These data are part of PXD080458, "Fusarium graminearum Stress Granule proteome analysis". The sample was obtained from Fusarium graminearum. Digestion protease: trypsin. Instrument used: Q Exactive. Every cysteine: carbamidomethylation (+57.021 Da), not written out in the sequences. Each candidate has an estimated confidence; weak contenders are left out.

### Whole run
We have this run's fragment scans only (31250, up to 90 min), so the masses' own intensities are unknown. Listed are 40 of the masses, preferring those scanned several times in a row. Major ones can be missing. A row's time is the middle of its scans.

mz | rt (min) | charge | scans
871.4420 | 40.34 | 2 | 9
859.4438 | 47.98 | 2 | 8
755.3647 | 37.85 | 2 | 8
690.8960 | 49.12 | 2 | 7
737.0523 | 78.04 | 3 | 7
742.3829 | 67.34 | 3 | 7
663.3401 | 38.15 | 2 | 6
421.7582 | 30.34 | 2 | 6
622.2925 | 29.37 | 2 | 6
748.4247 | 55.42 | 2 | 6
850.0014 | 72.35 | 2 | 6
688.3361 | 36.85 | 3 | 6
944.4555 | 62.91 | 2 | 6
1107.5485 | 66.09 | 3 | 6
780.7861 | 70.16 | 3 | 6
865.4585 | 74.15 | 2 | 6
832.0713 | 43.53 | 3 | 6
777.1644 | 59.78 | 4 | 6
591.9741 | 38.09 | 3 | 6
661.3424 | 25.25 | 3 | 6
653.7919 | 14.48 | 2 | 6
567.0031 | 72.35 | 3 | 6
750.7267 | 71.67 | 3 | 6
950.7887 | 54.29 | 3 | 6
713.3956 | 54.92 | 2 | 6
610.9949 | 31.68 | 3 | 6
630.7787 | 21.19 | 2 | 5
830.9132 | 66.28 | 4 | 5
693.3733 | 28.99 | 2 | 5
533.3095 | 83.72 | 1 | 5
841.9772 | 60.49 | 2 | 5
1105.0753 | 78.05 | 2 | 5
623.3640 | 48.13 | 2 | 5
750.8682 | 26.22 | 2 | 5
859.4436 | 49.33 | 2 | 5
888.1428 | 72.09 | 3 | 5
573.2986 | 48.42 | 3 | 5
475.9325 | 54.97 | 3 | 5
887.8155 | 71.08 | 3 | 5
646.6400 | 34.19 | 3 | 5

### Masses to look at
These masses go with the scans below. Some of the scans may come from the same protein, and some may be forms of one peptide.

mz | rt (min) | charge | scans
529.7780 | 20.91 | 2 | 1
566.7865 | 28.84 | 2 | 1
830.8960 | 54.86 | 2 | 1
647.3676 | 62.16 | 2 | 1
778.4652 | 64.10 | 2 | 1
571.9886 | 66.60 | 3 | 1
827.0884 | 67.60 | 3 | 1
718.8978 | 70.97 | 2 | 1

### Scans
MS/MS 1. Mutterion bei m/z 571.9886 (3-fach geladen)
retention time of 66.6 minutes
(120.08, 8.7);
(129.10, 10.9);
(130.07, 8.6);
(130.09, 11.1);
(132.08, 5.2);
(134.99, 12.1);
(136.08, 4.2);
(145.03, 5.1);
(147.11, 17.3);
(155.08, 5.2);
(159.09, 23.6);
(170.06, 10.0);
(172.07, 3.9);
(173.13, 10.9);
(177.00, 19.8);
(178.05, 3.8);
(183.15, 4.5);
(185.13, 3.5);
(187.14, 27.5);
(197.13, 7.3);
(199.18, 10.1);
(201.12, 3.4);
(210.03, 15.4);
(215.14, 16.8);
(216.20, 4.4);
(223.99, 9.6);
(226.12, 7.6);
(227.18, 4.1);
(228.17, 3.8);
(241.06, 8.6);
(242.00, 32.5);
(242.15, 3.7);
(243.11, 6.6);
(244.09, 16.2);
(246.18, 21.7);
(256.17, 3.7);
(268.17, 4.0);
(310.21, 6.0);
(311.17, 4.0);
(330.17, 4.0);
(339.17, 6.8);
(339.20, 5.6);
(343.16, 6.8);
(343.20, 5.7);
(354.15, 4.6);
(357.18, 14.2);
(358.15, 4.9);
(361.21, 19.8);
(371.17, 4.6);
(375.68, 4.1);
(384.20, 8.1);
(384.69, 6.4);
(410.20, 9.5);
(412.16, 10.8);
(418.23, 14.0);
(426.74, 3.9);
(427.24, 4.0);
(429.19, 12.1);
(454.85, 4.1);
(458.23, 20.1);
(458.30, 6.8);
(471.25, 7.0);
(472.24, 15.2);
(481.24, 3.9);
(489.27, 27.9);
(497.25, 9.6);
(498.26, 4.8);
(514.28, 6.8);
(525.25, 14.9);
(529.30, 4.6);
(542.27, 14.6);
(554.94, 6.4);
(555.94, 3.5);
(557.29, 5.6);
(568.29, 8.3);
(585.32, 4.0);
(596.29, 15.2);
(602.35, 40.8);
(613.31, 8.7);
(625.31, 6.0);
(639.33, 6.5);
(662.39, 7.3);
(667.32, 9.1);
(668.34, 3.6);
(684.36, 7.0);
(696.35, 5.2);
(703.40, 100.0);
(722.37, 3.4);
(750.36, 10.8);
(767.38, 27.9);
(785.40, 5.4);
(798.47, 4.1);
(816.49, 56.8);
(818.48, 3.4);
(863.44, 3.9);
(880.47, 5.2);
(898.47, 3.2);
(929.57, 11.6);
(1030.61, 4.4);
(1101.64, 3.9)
Assigned peaks: [(147.11, "y1 +K"), (246.18, "y2 +V"), (361.21, "y3 +D"), (489.27, "y4 +Q"), (602.35, "y5 +L"), (703.40, "y6 +T"), (816.49, "y7 +I"), (929.57, "y8 +L"), (1030.61, "y9 +T"), (1101.64, "y10 +A"), (358.15, "b3 +WGN"), (429.19, "b4 +A"), (542.27, "b5 +L"), (613.31, "b6 +A"), (684.36, "b7 +A"), (785.40, "b8 +T"), (898.47, "b9 +L"), (129.10, "y1-H2O"), (130.09, "y1-NH3"), (228.17, "y2-H2O"), (343.20, "y3-H2O"), (471.25, "y4-H2O"), (472.24, "y4-NH3"), (585.32, "y5-NH3"), (798.47, "y7-H2O"), (412.16, "b4-NH3"), (525.25, "b5-NH3"), (596.29, "b6-NH3"), (667.32, "b7-NH3"), (767.38, "b8-H2O"), (880.47, "b9-H2O"), (514.28, "a5"), (172.07, "int(GN)"), (185.13, "int(AL)"), (187.14, "int(TL-CO)"), (197.13, "int(TL-H2O)"), (199.18, "int(LI-CO)"), (215.14, "int(TL)"), (227.18, "int(LI)"), (242.15, "int(LQ)"), (243.11, "int(GNA)"), (244.09, "int(QD)"), (256.17, "int(ALA)"), (343.16, "int(QDV)"), (357.18, "int(LQD)"), (458.23, "int(TLQD)"), (159.09, "immonium W")]
Top hit: WGNALAATLITLQDVK (confidence 99%)
From: XPG N-terminal domain-containing protein (FUG_LOCUS244973, A0A4E9DUB5, Gibberella zeae)

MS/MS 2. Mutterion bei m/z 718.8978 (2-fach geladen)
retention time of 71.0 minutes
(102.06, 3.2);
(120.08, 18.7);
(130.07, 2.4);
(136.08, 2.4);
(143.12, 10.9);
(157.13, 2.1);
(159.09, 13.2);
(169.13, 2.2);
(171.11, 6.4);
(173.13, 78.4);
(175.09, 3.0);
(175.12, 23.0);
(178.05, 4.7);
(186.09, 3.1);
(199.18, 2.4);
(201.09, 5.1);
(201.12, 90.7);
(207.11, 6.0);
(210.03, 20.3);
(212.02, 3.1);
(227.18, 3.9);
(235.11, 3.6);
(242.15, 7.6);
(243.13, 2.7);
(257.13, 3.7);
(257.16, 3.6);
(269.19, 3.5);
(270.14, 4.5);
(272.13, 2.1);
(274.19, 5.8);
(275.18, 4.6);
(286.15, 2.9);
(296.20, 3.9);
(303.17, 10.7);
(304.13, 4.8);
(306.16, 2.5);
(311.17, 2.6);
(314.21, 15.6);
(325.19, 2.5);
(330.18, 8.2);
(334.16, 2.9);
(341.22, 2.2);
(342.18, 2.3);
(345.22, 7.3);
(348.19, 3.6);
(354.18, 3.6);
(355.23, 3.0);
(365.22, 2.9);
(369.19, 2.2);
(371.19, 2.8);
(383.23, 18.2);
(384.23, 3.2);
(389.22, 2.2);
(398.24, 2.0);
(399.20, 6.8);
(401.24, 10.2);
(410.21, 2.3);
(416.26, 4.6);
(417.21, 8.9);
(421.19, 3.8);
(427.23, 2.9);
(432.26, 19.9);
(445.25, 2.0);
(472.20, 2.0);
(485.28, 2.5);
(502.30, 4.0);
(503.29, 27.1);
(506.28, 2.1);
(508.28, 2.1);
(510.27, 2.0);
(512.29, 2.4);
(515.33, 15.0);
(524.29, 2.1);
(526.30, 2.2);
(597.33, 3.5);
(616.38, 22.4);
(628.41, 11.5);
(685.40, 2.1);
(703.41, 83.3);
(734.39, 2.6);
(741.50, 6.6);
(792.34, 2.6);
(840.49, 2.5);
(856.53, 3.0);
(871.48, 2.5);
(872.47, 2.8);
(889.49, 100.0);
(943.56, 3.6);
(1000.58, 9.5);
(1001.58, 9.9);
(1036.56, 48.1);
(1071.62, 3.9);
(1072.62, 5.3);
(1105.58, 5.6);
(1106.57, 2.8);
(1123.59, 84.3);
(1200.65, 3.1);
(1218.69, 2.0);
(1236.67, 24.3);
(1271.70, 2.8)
Assigned peaks: [(175.12, "y1 +R"), (274.19, "y2 +V"), (345.22, "y3 +A"), (432.26, "y4 +S"), (503.29, "y5 +A"), (616.38, "y6 +L"), (703.41, "y7 +S"), (889.49, "y8 +W"), (445.25, "y8^2"), (1036.56, "y9 +F"), (1123.59, "y10 +S"), (1236.67, "y11 +L"), (201.12, "b2 +SL"), (314.21, "b3 +L"), (401.24, "b4 +S"), (734.39, "b6 +FW"), (257.16, "y2-NH3"), (685.40, "y7-H2O"), (871.48, "y8-H2O"), (872.47, "y8-NH3"), (510.27, "y9-NH3^2"), (1105.58, "y10-H2O"), (1106.57, "y10-NH3"), (296.20, "b3-H2O"), (383.23, "b4-H2O"), (173.13, "a2"), (199.18, "int(LL-CO)"), (207.11, "int(SF-CO)"), (227.18, "int(LL)"), (235.11, "int(SF)"), (306.16, "int(FW-CO)"), (330.18, "int(LSF-H2O)"), (334.16, "int(FW)"), (348.19, "int(LSF)"), (421.19, "int(SFW)"), (120.08, "immonium F"), (159.09, "immonium W")]
Top hit: SLLSFWSLASAVR (confidence 99%)
From: XPG N-terminal domain-containing protein (FUG_LOCUS244973, A0A4E9DUB5, Gibberella zeae)
Apparently also in the isolation window: GIGQAVAIGLAEAGSDIILVQR (3+), giving b2 171.11, b5 427.23, y4 515.33, b7 597.33, y5 628.41, y6 741.50, y7 856.53, y8 943.56, y9 1000.58, y10 1071.62, y12 1271.70

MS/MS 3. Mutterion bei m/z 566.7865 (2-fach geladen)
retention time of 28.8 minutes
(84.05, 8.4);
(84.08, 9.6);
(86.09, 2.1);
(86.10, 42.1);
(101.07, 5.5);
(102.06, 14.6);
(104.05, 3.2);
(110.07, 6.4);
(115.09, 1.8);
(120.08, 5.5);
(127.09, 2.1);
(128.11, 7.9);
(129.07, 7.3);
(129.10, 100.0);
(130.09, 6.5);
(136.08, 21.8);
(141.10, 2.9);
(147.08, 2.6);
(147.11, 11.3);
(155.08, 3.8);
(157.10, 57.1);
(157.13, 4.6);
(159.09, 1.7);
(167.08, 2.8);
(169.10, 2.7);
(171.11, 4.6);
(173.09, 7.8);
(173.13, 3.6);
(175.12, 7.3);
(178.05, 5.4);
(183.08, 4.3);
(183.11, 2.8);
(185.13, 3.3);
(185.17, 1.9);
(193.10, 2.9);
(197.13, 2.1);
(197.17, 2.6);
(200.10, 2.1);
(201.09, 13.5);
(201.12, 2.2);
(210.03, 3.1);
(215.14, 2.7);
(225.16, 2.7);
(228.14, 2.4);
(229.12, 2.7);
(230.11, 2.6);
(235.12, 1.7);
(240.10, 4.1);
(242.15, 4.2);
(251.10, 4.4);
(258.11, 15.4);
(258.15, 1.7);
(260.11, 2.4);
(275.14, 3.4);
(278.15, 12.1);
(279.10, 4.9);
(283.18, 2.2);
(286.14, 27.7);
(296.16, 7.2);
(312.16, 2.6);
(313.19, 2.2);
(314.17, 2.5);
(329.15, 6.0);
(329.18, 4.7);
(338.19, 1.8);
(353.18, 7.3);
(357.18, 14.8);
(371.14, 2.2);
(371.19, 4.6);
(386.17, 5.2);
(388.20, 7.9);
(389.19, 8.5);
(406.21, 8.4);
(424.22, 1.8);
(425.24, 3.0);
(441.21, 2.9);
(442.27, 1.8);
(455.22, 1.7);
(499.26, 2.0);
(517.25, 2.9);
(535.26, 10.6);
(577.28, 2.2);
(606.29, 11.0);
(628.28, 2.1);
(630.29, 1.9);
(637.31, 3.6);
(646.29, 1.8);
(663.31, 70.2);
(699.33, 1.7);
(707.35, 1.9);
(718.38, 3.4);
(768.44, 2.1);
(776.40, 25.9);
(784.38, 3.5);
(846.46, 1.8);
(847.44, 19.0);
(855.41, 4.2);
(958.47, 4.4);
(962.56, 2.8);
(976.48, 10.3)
Assigned peaks: [(147.11, "y1 +K"), (278.15, "y2 +M"), (406.21, "y3 +Q"), (535.26, "y4 +E"), (606.29, "y5 +A"), (663.31, "y6 +G"), (776.40, "y7 +L"), (847.44, "y8 +A"), (424.22, "y8^2"), (976.48, "y9 +E"), (157.10, "b2 +GV"), (286.14, "b3 +E"), (357.18, "b4 +A"), (130.09, "y1-NH3"), (388.20, "y3-H2O"), (389.19, "y3-NH3"), (517.25, "y4-H2O"), (646.29, "y6-NH3"), (958.47, "y9-H2O"), (129.10, "a2"), (258.15, "a3"), (329.18, "a4"), (129.07, "int(GA)"), (157.13, "int(AL-CO)"), (171.11, "int(LG)"), (173.09, "int(EA-CO)"), (183.08, "int(EA-H2O)"), (185.13, "int(AL)"), (201.09, "int(EA)"), (201.12, "int(VE-CO)"), (229.12, "int(VE)"), (230.11, "int(EQ-CO)"), (240.10, "int(EQ-H2O)"), (242.15, "int(ALG)"), (258.11, "int(EQ)"), (260.11, "int(QM)"), (296.16, "int(EAL-H2O)"), (313.19, "int(ALGA)"), (314.17, "int(EAL)"), (329.15, "int(AEQ)"), (371.19, "int(EALG)"), (386.17, "int(GAEQ)"), (84.05, "immonium E-H2O"), (84.08, "immonium K-NH3"), (86.10, "immonium L/I"), (101.07, "immonium Q"), (102.06, "immonium E"), (104.05, "immonium M")]
Top hit: GVEALGAEQMK (confidence 99%)
From: XPG N-terminal domain-containing protein (FUG_LOCUS244973, A0A4E9DUB5, Gibberella zeae)

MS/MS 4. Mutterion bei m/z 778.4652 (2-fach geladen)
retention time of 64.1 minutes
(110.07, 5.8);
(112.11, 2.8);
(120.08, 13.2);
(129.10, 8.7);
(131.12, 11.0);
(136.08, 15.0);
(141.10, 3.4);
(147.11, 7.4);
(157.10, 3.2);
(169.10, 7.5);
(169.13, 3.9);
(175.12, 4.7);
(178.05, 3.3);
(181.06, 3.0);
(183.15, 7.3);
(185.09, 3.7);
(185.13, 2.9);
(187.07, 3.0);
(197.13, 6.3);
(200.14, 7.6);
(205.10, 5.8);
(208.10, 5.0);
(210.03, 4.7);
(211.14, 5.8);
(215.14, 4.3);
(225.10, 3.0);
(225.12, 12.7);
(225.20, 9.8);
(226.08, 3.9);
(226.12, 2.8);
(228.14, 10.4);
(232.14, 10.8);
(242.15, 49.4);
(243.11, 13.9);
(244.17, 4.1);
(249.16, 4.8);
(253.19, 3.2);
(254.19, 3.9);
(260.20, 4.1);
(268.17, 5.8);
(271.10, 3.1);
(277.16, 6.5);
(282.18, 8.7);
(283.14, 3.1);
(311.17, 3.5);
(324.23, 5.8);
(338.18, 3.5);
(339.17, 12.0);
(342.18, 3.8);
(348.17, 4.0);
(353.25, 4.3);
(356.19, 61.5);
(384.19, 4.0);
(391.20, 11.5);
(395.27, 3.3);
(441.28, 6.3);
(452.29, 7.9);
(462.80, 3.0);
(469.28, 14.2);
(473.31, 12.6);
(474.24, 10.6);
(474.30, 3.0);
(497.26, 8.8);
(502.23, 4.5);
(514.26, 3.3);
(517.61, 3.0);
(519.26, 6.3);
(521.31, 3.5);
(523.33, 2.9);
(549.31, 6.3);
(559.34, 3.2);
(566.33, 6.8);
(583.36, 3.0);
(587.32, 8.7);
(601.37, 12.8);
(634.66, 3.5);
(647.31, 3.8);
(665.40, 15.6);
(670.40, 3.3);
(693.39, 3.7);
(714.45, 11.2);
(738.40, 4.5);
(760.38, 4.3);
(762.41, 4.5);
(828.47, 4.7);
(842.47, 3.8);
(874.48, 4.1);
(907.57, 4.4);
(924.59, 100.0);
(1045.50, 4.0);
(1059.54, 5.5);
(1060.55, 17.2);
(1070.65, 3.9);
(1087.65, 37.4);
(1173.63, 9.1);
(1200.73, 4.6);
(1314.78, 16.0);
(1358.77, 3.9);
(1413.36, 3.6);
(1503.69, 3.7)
Assigned peaks: [(147.11, "y1 +K"), (260.20, "y2 +L"), (473.31, "y4 +NV"), (601.37, "y5 +Q"), (714.45, "y6 +L"), (924.59, "y8 +PL"), (462.80, "y8^2"), (1087.65, "y9 +Y"), (1200.73, "y10 +L"), (1314.78, "y11 +N"), (242.15, "b2 +IQ"), (356.19, "b3 +N"), (469.28, "b4 +L"), (842.47, "b7 +YPL"), (129.10, "y1-H2O"), (907.57, "y8-NH3"), (225.12, "b2-NH3"), (338.18, "b3-H2O"), (339.17, "b3-NH3"), (441.28, "a4"), (183.15, "int(PL-CO)"), (200.14, "int(NL-CO)"), (211.14, "int(PL)"), (228.14, "int(NL)"), (243.11, "int(QN)"), (249.16, "int(LY-CO)"), (277.16, "int(LY)"), (324.23, "int(PLL)"), (342.18, "int(QNV)"), (391.20, "int(NLY)"), (452.29, "int(PLLQ)"), (519.26, "int(QNLY)"), (566.33, "int(PLLQN)"), (136.08, "immonium Y")]
Top hit: IQNLYPLLQNVLK (confidence 99%)
From: XPG N-terminal domain-containing protein (FUG_LOCUS244973, A0A4E9DUB5, Gibberella zeae)

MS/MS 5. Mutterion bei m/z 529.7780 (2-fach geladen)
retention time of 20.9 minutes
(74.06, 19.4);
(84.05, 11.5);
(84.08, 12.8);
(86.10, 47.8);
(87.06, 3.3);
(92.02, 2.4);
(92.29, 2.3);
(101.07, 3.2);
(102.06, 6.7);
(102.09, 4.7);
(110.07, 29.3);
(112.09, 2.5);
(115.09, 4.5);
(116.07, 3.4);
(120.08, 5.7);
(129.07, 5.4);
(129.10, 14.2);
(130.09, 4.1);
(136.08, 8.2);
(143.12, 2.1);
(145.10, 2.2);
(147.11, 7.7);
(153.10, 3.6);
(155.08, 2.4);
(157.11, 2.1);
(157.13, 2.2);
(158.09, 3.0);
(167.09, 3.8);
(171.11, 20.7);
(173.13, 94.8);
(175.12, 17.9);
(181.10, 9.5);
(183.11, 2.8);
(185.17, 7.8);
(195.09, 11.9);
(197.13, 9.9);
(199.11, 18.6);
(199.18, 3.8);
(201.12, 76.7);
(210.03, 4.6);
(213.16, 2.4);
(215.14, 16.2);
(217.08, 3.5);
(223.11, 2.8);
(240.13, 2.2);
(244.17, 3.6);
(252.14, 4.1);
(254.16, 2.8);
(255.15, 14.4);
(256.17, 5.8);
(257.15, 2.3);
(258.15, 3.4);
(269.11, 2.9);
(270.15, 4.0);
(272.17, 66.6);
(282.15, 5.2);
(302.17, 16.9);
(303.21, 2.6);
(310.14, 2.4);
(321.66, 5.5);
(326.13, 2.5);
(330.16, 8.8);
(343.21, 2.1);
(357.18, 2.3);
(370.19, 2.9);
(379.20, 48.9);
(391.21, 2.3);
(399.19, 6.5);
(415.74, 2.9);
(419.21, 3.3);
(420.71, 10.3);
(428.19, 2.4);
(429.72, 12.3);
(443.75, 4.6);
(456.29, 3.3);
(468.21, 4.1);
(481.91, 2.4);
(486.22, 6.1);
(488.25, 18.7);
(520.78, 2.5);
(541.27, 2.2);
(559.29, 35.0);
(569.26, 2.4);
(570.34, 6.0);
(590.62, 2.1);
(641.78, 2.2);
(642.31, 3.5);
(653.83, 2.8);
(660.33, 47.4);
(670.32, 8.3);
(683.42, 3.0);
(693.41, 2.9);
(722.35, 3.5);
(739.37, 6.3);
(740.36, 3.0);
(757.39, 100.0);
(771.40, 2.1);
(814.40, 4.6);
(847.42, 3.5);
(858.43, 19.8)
Assigned peaks: [(175.12, "y1 +R"), (272.17, "y2 +P"), (488.25, "y4 +SE"), (559.29, "y5 +A"), (660.33, "y6 +T"), (757.39, "y7 +P"), (379.20, "y7^2"), (858.43, "y8 +T"), (429.72, "y8^2"), (201.12, "b2 +SL"), (302.17, "b3 +T"), (157.11, "y1-H2O"), (158.09, "y1-NH3"), (254.16, "y2-H2O"), (255.15, "y2-NH3"), (541.27, "y5-H2O"), (321.66, "y6-H2O^2"), (739.37, "y7-H2O"), (740.36, "y7-NH3"), (370.19, "y7-H2O^2"), (420.71, "y8-H2O^2"), (183.11, "b2-H2O"), (173.13, "a2"), (171.11, "int(TP-CO)"), (181.10, "int(TP-H2O)"), (197.13, "int(LT-H2O)"), (199.11, "int(TP)"), (215.14, "int(LT)"), (217.08, "int(SE)"), (252.14, "int(PTA-H2O)"), (270.15, "int(PTA)"), (357.18, "int(PTAS)"), (486.22, "int(PTASE)"), (74.06, "immonium T"), (84.05, "immonium E-H2O"), (86.10, "immonium L/I"), (102.06, "immonium E"), (112.09, "immonium R-NH3")]
Top hit: SLTPTASEPR (confidence 99%)
From: XPG N-terminal domain-containing protein (FUG_LOCUS244973, A0A4E9DUB5, Gibberella zeae)

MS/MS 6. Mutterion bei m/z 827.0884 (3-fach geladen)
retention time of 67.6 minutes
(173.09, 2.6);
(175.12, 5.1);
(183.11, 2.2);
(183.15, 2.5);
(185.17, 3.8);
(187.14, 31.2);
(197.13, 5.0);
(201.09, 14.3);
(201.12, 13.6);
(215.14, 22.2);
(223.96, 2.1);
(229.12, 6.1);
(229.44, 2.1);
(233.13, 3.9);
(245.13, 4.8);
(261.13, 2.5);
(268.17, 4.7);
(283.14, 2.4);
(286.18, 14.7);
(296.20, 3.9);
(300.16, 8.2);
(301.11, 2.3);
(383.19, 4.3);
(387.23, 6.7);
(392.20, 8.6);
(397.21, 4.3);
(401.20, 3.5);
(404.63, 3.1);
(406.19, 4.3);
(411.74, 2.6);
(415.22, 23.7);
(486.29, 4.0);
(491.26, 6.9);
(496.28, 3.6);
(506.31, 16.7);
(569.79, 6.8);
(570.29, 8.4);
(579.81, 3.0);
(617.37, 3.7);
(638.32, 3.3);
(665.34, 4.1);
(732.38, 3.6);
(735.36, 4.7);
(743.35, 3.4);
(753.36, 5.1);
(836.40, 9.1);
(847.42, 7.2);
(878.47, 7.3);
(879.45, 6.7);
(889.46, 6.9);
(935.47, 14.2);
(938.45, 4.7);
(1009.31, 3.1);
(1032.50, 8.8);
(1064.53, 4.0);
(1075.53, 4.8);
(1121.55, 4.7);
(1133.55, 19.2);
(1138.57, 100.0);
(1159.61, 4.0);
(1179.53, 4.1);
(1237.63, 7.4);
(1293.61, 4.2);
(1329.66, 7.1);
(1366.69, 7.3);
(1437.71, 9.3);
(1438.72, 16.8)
Assigned peaks: [(175.12, "y1 +R"), (617.37, "y5"), (732.38, "y6 +D"), (847.42, "y7 +D"), (1032.50, "y9 +GQ"), (1133.55, "y10 +T"), (1329.66, "y12 +PV"), (665.34, "y12^2"), (938.45, "y17^2"), (185.17, "a2")]
Top hit: IVPFFVFDGQPVTGQDDITLDR (confidence 90%)
From: XPG N-terminal domain-containing protein (FUG_LOCUS244973, A0A4E9DUB5, Gibberella zeae)
Apparently also in the isolation window: TIAEVPYWADALFR (2+), giving b2 215.14, b3 286.18, b4 415.22, y4 506.31, y9 1138.57, y10 1237.63, y11 1366.69

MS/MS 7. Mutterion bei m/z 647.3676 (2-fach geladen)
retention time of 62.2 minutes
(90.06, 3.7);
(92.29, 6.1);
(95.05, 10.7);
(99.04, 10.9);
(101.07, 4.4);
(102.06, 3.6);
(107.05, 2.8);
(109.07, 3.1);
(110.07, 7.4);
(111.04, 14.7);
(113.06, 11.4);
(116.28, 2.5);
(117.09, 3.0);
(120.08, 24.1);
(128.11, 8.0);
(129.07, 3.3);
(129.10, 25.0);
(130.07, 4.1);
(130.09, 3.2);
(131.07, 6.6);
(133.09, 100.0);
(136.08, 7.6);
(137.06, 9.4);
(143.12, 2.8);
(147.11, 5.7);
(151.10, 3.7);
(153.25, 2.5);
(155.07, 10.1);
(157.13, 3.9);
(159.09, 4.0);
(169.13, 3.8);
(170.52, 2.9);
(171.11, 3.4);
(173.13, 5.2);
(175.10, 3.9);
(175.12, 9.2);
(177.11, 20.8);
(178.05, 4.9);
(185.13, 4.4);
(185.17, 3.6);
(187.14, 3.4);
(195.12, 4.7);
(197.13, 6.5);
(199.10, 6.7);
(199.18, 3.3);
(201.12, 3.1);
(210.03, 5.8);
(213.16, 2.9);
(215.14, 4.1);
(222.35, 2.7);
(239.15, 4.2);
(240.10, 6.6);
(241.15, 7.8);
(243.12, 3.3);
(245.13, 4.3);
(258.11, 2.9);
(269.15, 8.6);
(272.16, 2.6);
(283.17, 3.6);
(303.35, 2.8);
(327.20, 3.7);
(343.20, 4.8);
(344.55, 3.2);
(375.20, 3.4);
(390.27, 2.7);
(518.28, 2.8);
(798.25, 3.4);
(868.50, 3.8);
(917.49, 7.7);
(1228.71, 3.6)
Assigned peaks: -
Top hit: none found

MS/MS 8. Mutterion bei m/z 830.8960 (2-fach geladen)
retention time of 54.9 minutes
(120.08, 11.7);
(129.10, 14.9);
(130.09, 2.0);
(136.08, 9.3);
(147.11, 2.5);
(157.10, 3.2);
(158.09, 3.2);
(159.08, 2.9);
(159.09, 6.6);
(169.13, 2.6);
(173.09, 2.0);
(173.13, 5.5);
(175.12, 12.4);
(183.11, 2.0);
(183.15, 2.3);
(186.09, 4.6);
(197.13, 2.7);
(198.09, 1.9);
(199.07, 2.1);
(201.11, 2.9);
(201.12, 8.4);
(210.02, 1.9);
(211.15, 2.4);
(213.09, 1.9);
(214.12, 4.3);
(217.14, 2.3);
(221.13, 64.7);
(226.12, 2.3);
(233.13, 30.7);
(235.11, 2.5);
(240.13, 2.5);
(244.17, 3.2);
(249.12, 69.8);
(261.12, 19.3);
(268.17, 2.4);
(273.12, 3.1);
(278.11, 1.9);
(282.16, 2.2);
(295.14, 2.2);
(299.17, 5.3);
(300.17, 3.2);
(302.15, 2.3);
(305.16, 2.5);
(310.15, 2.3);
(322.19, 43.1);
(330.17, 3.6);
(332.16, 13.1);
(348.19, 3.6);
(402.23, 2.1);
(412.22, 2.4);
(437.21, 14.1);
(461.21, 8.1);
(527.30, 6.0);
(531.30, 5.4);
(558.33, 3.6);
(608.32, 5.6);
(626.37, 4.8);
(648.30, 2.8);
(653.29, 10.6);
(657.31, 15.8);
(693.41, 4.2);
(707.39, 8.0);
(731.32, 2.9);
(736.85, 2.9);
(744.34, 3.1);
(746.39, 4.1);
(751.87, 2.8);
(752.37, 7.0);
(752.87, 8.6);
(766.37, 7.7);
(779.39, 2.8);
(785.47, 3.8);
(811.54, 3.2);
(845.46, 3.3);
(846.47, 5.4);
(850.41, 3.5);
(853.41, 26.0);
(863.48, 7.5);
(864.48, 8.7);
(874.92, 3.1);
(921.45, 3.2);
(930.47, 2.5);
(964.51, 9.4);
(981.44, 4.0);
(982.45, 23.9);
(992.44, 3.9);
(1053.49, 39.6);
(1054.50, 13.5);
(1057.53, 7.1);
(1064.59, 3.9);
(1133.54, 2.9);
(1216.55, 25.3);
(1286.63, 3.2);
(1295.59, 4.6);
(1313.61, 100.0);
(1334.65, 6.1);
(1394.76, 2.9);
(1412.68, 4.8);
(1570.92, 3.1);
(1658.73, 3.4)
Assigned peaks: [(175.12, "y1 +R"), (322.19, "y2 +F"), (437.21, "y3 +D"), (653.29, "y5 +TD"), (766.37, "y6 +L"), (853.41, "y7 +S"), (982.45, "y8 +E"), (1053.49, "y9 +A"), (1216.55, "y10 +Y"), (1313.61, "y11 +P"), (657.31, "y11^2"), (1412.68, "y12 +V"), (249.12, "b2 +TF"), (348.19, "b3 +V"), (608.32, "b5 +PY"), (158.09, "y1-NH3"), (305.16, "y2-NH3"), (1295.59, "y11-H2O"), (648.30, "y11-H2O^2"), (221.13, "a2"), (169.13, "int(VP-CO)"), (197.13, "int(VP)"), (233.13, "int(PY-CO)"), (235.11, "int(YA)"), (261.12, "int(PY)"), (332.16, "int(PYA)"), (461.21, "int(PYAE)"), (120.08, "immonium F"), (136.08, "immonium Y")]
Top hit: TFVPYAESLTDDFR (confidence 99%)
From: XPG N-terminal domain-containing protein (FUG_LOCUS244973, A0A4E9DUB5, Gibberella zeae)
Apparently also in the isolation window: SLELWQNLPPNHPDVPEFPTR (3+), giving b2 201.12, b3 330.17, y6 746.39, y7 845.46, y9 1057.53

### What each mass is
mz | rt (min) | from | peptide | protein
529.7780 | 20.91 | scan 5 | SLTPTASEPR | XPG N-terminal domain-containing protein (A0A4E9DUB5)
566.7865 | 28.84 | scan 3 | GVEALGAEQMK | XPG N-terminal domain-containing protein (A0A4E9DUB5)
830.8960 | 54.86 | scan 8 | TFVPYAESLTDDFR | XPG N-terminal domain-containing protein (A0A4E9DUB5)
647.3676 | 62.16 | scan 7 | unknown | -
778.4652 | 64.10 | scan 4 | IQNLYPLLQNVLK | XPG N-terminal domain-containing protein (A0A4E9DUB5)
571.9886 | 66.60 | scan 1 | WGNALAATLITLQDVK | XPG N-terminal domain-containing protein (A0A4E9DUB5)
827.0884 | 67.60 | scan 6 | IVPFFVFDGQPVTGQDDITLDR | XPG N-terminal domain-containing protein (A0A4E9DUB5)
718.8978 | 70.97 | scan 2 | SLLSFWSLASAVR | XPG N-terminal domain-containing protein (A0A4E9DUB5)

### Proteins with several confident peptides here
- Scans 1, 2, 3, 4, 5, 6 and 8: 7 peptides of XPG N-terminal domain-containing protein (FUG_LOCUS244973, A0A4E9DUB5, Gibberella zeae). These scans cover residues 211-232, 268-280, 348-357, 639-654, 728-740, 814-827 and 839-849 of its 868 residues.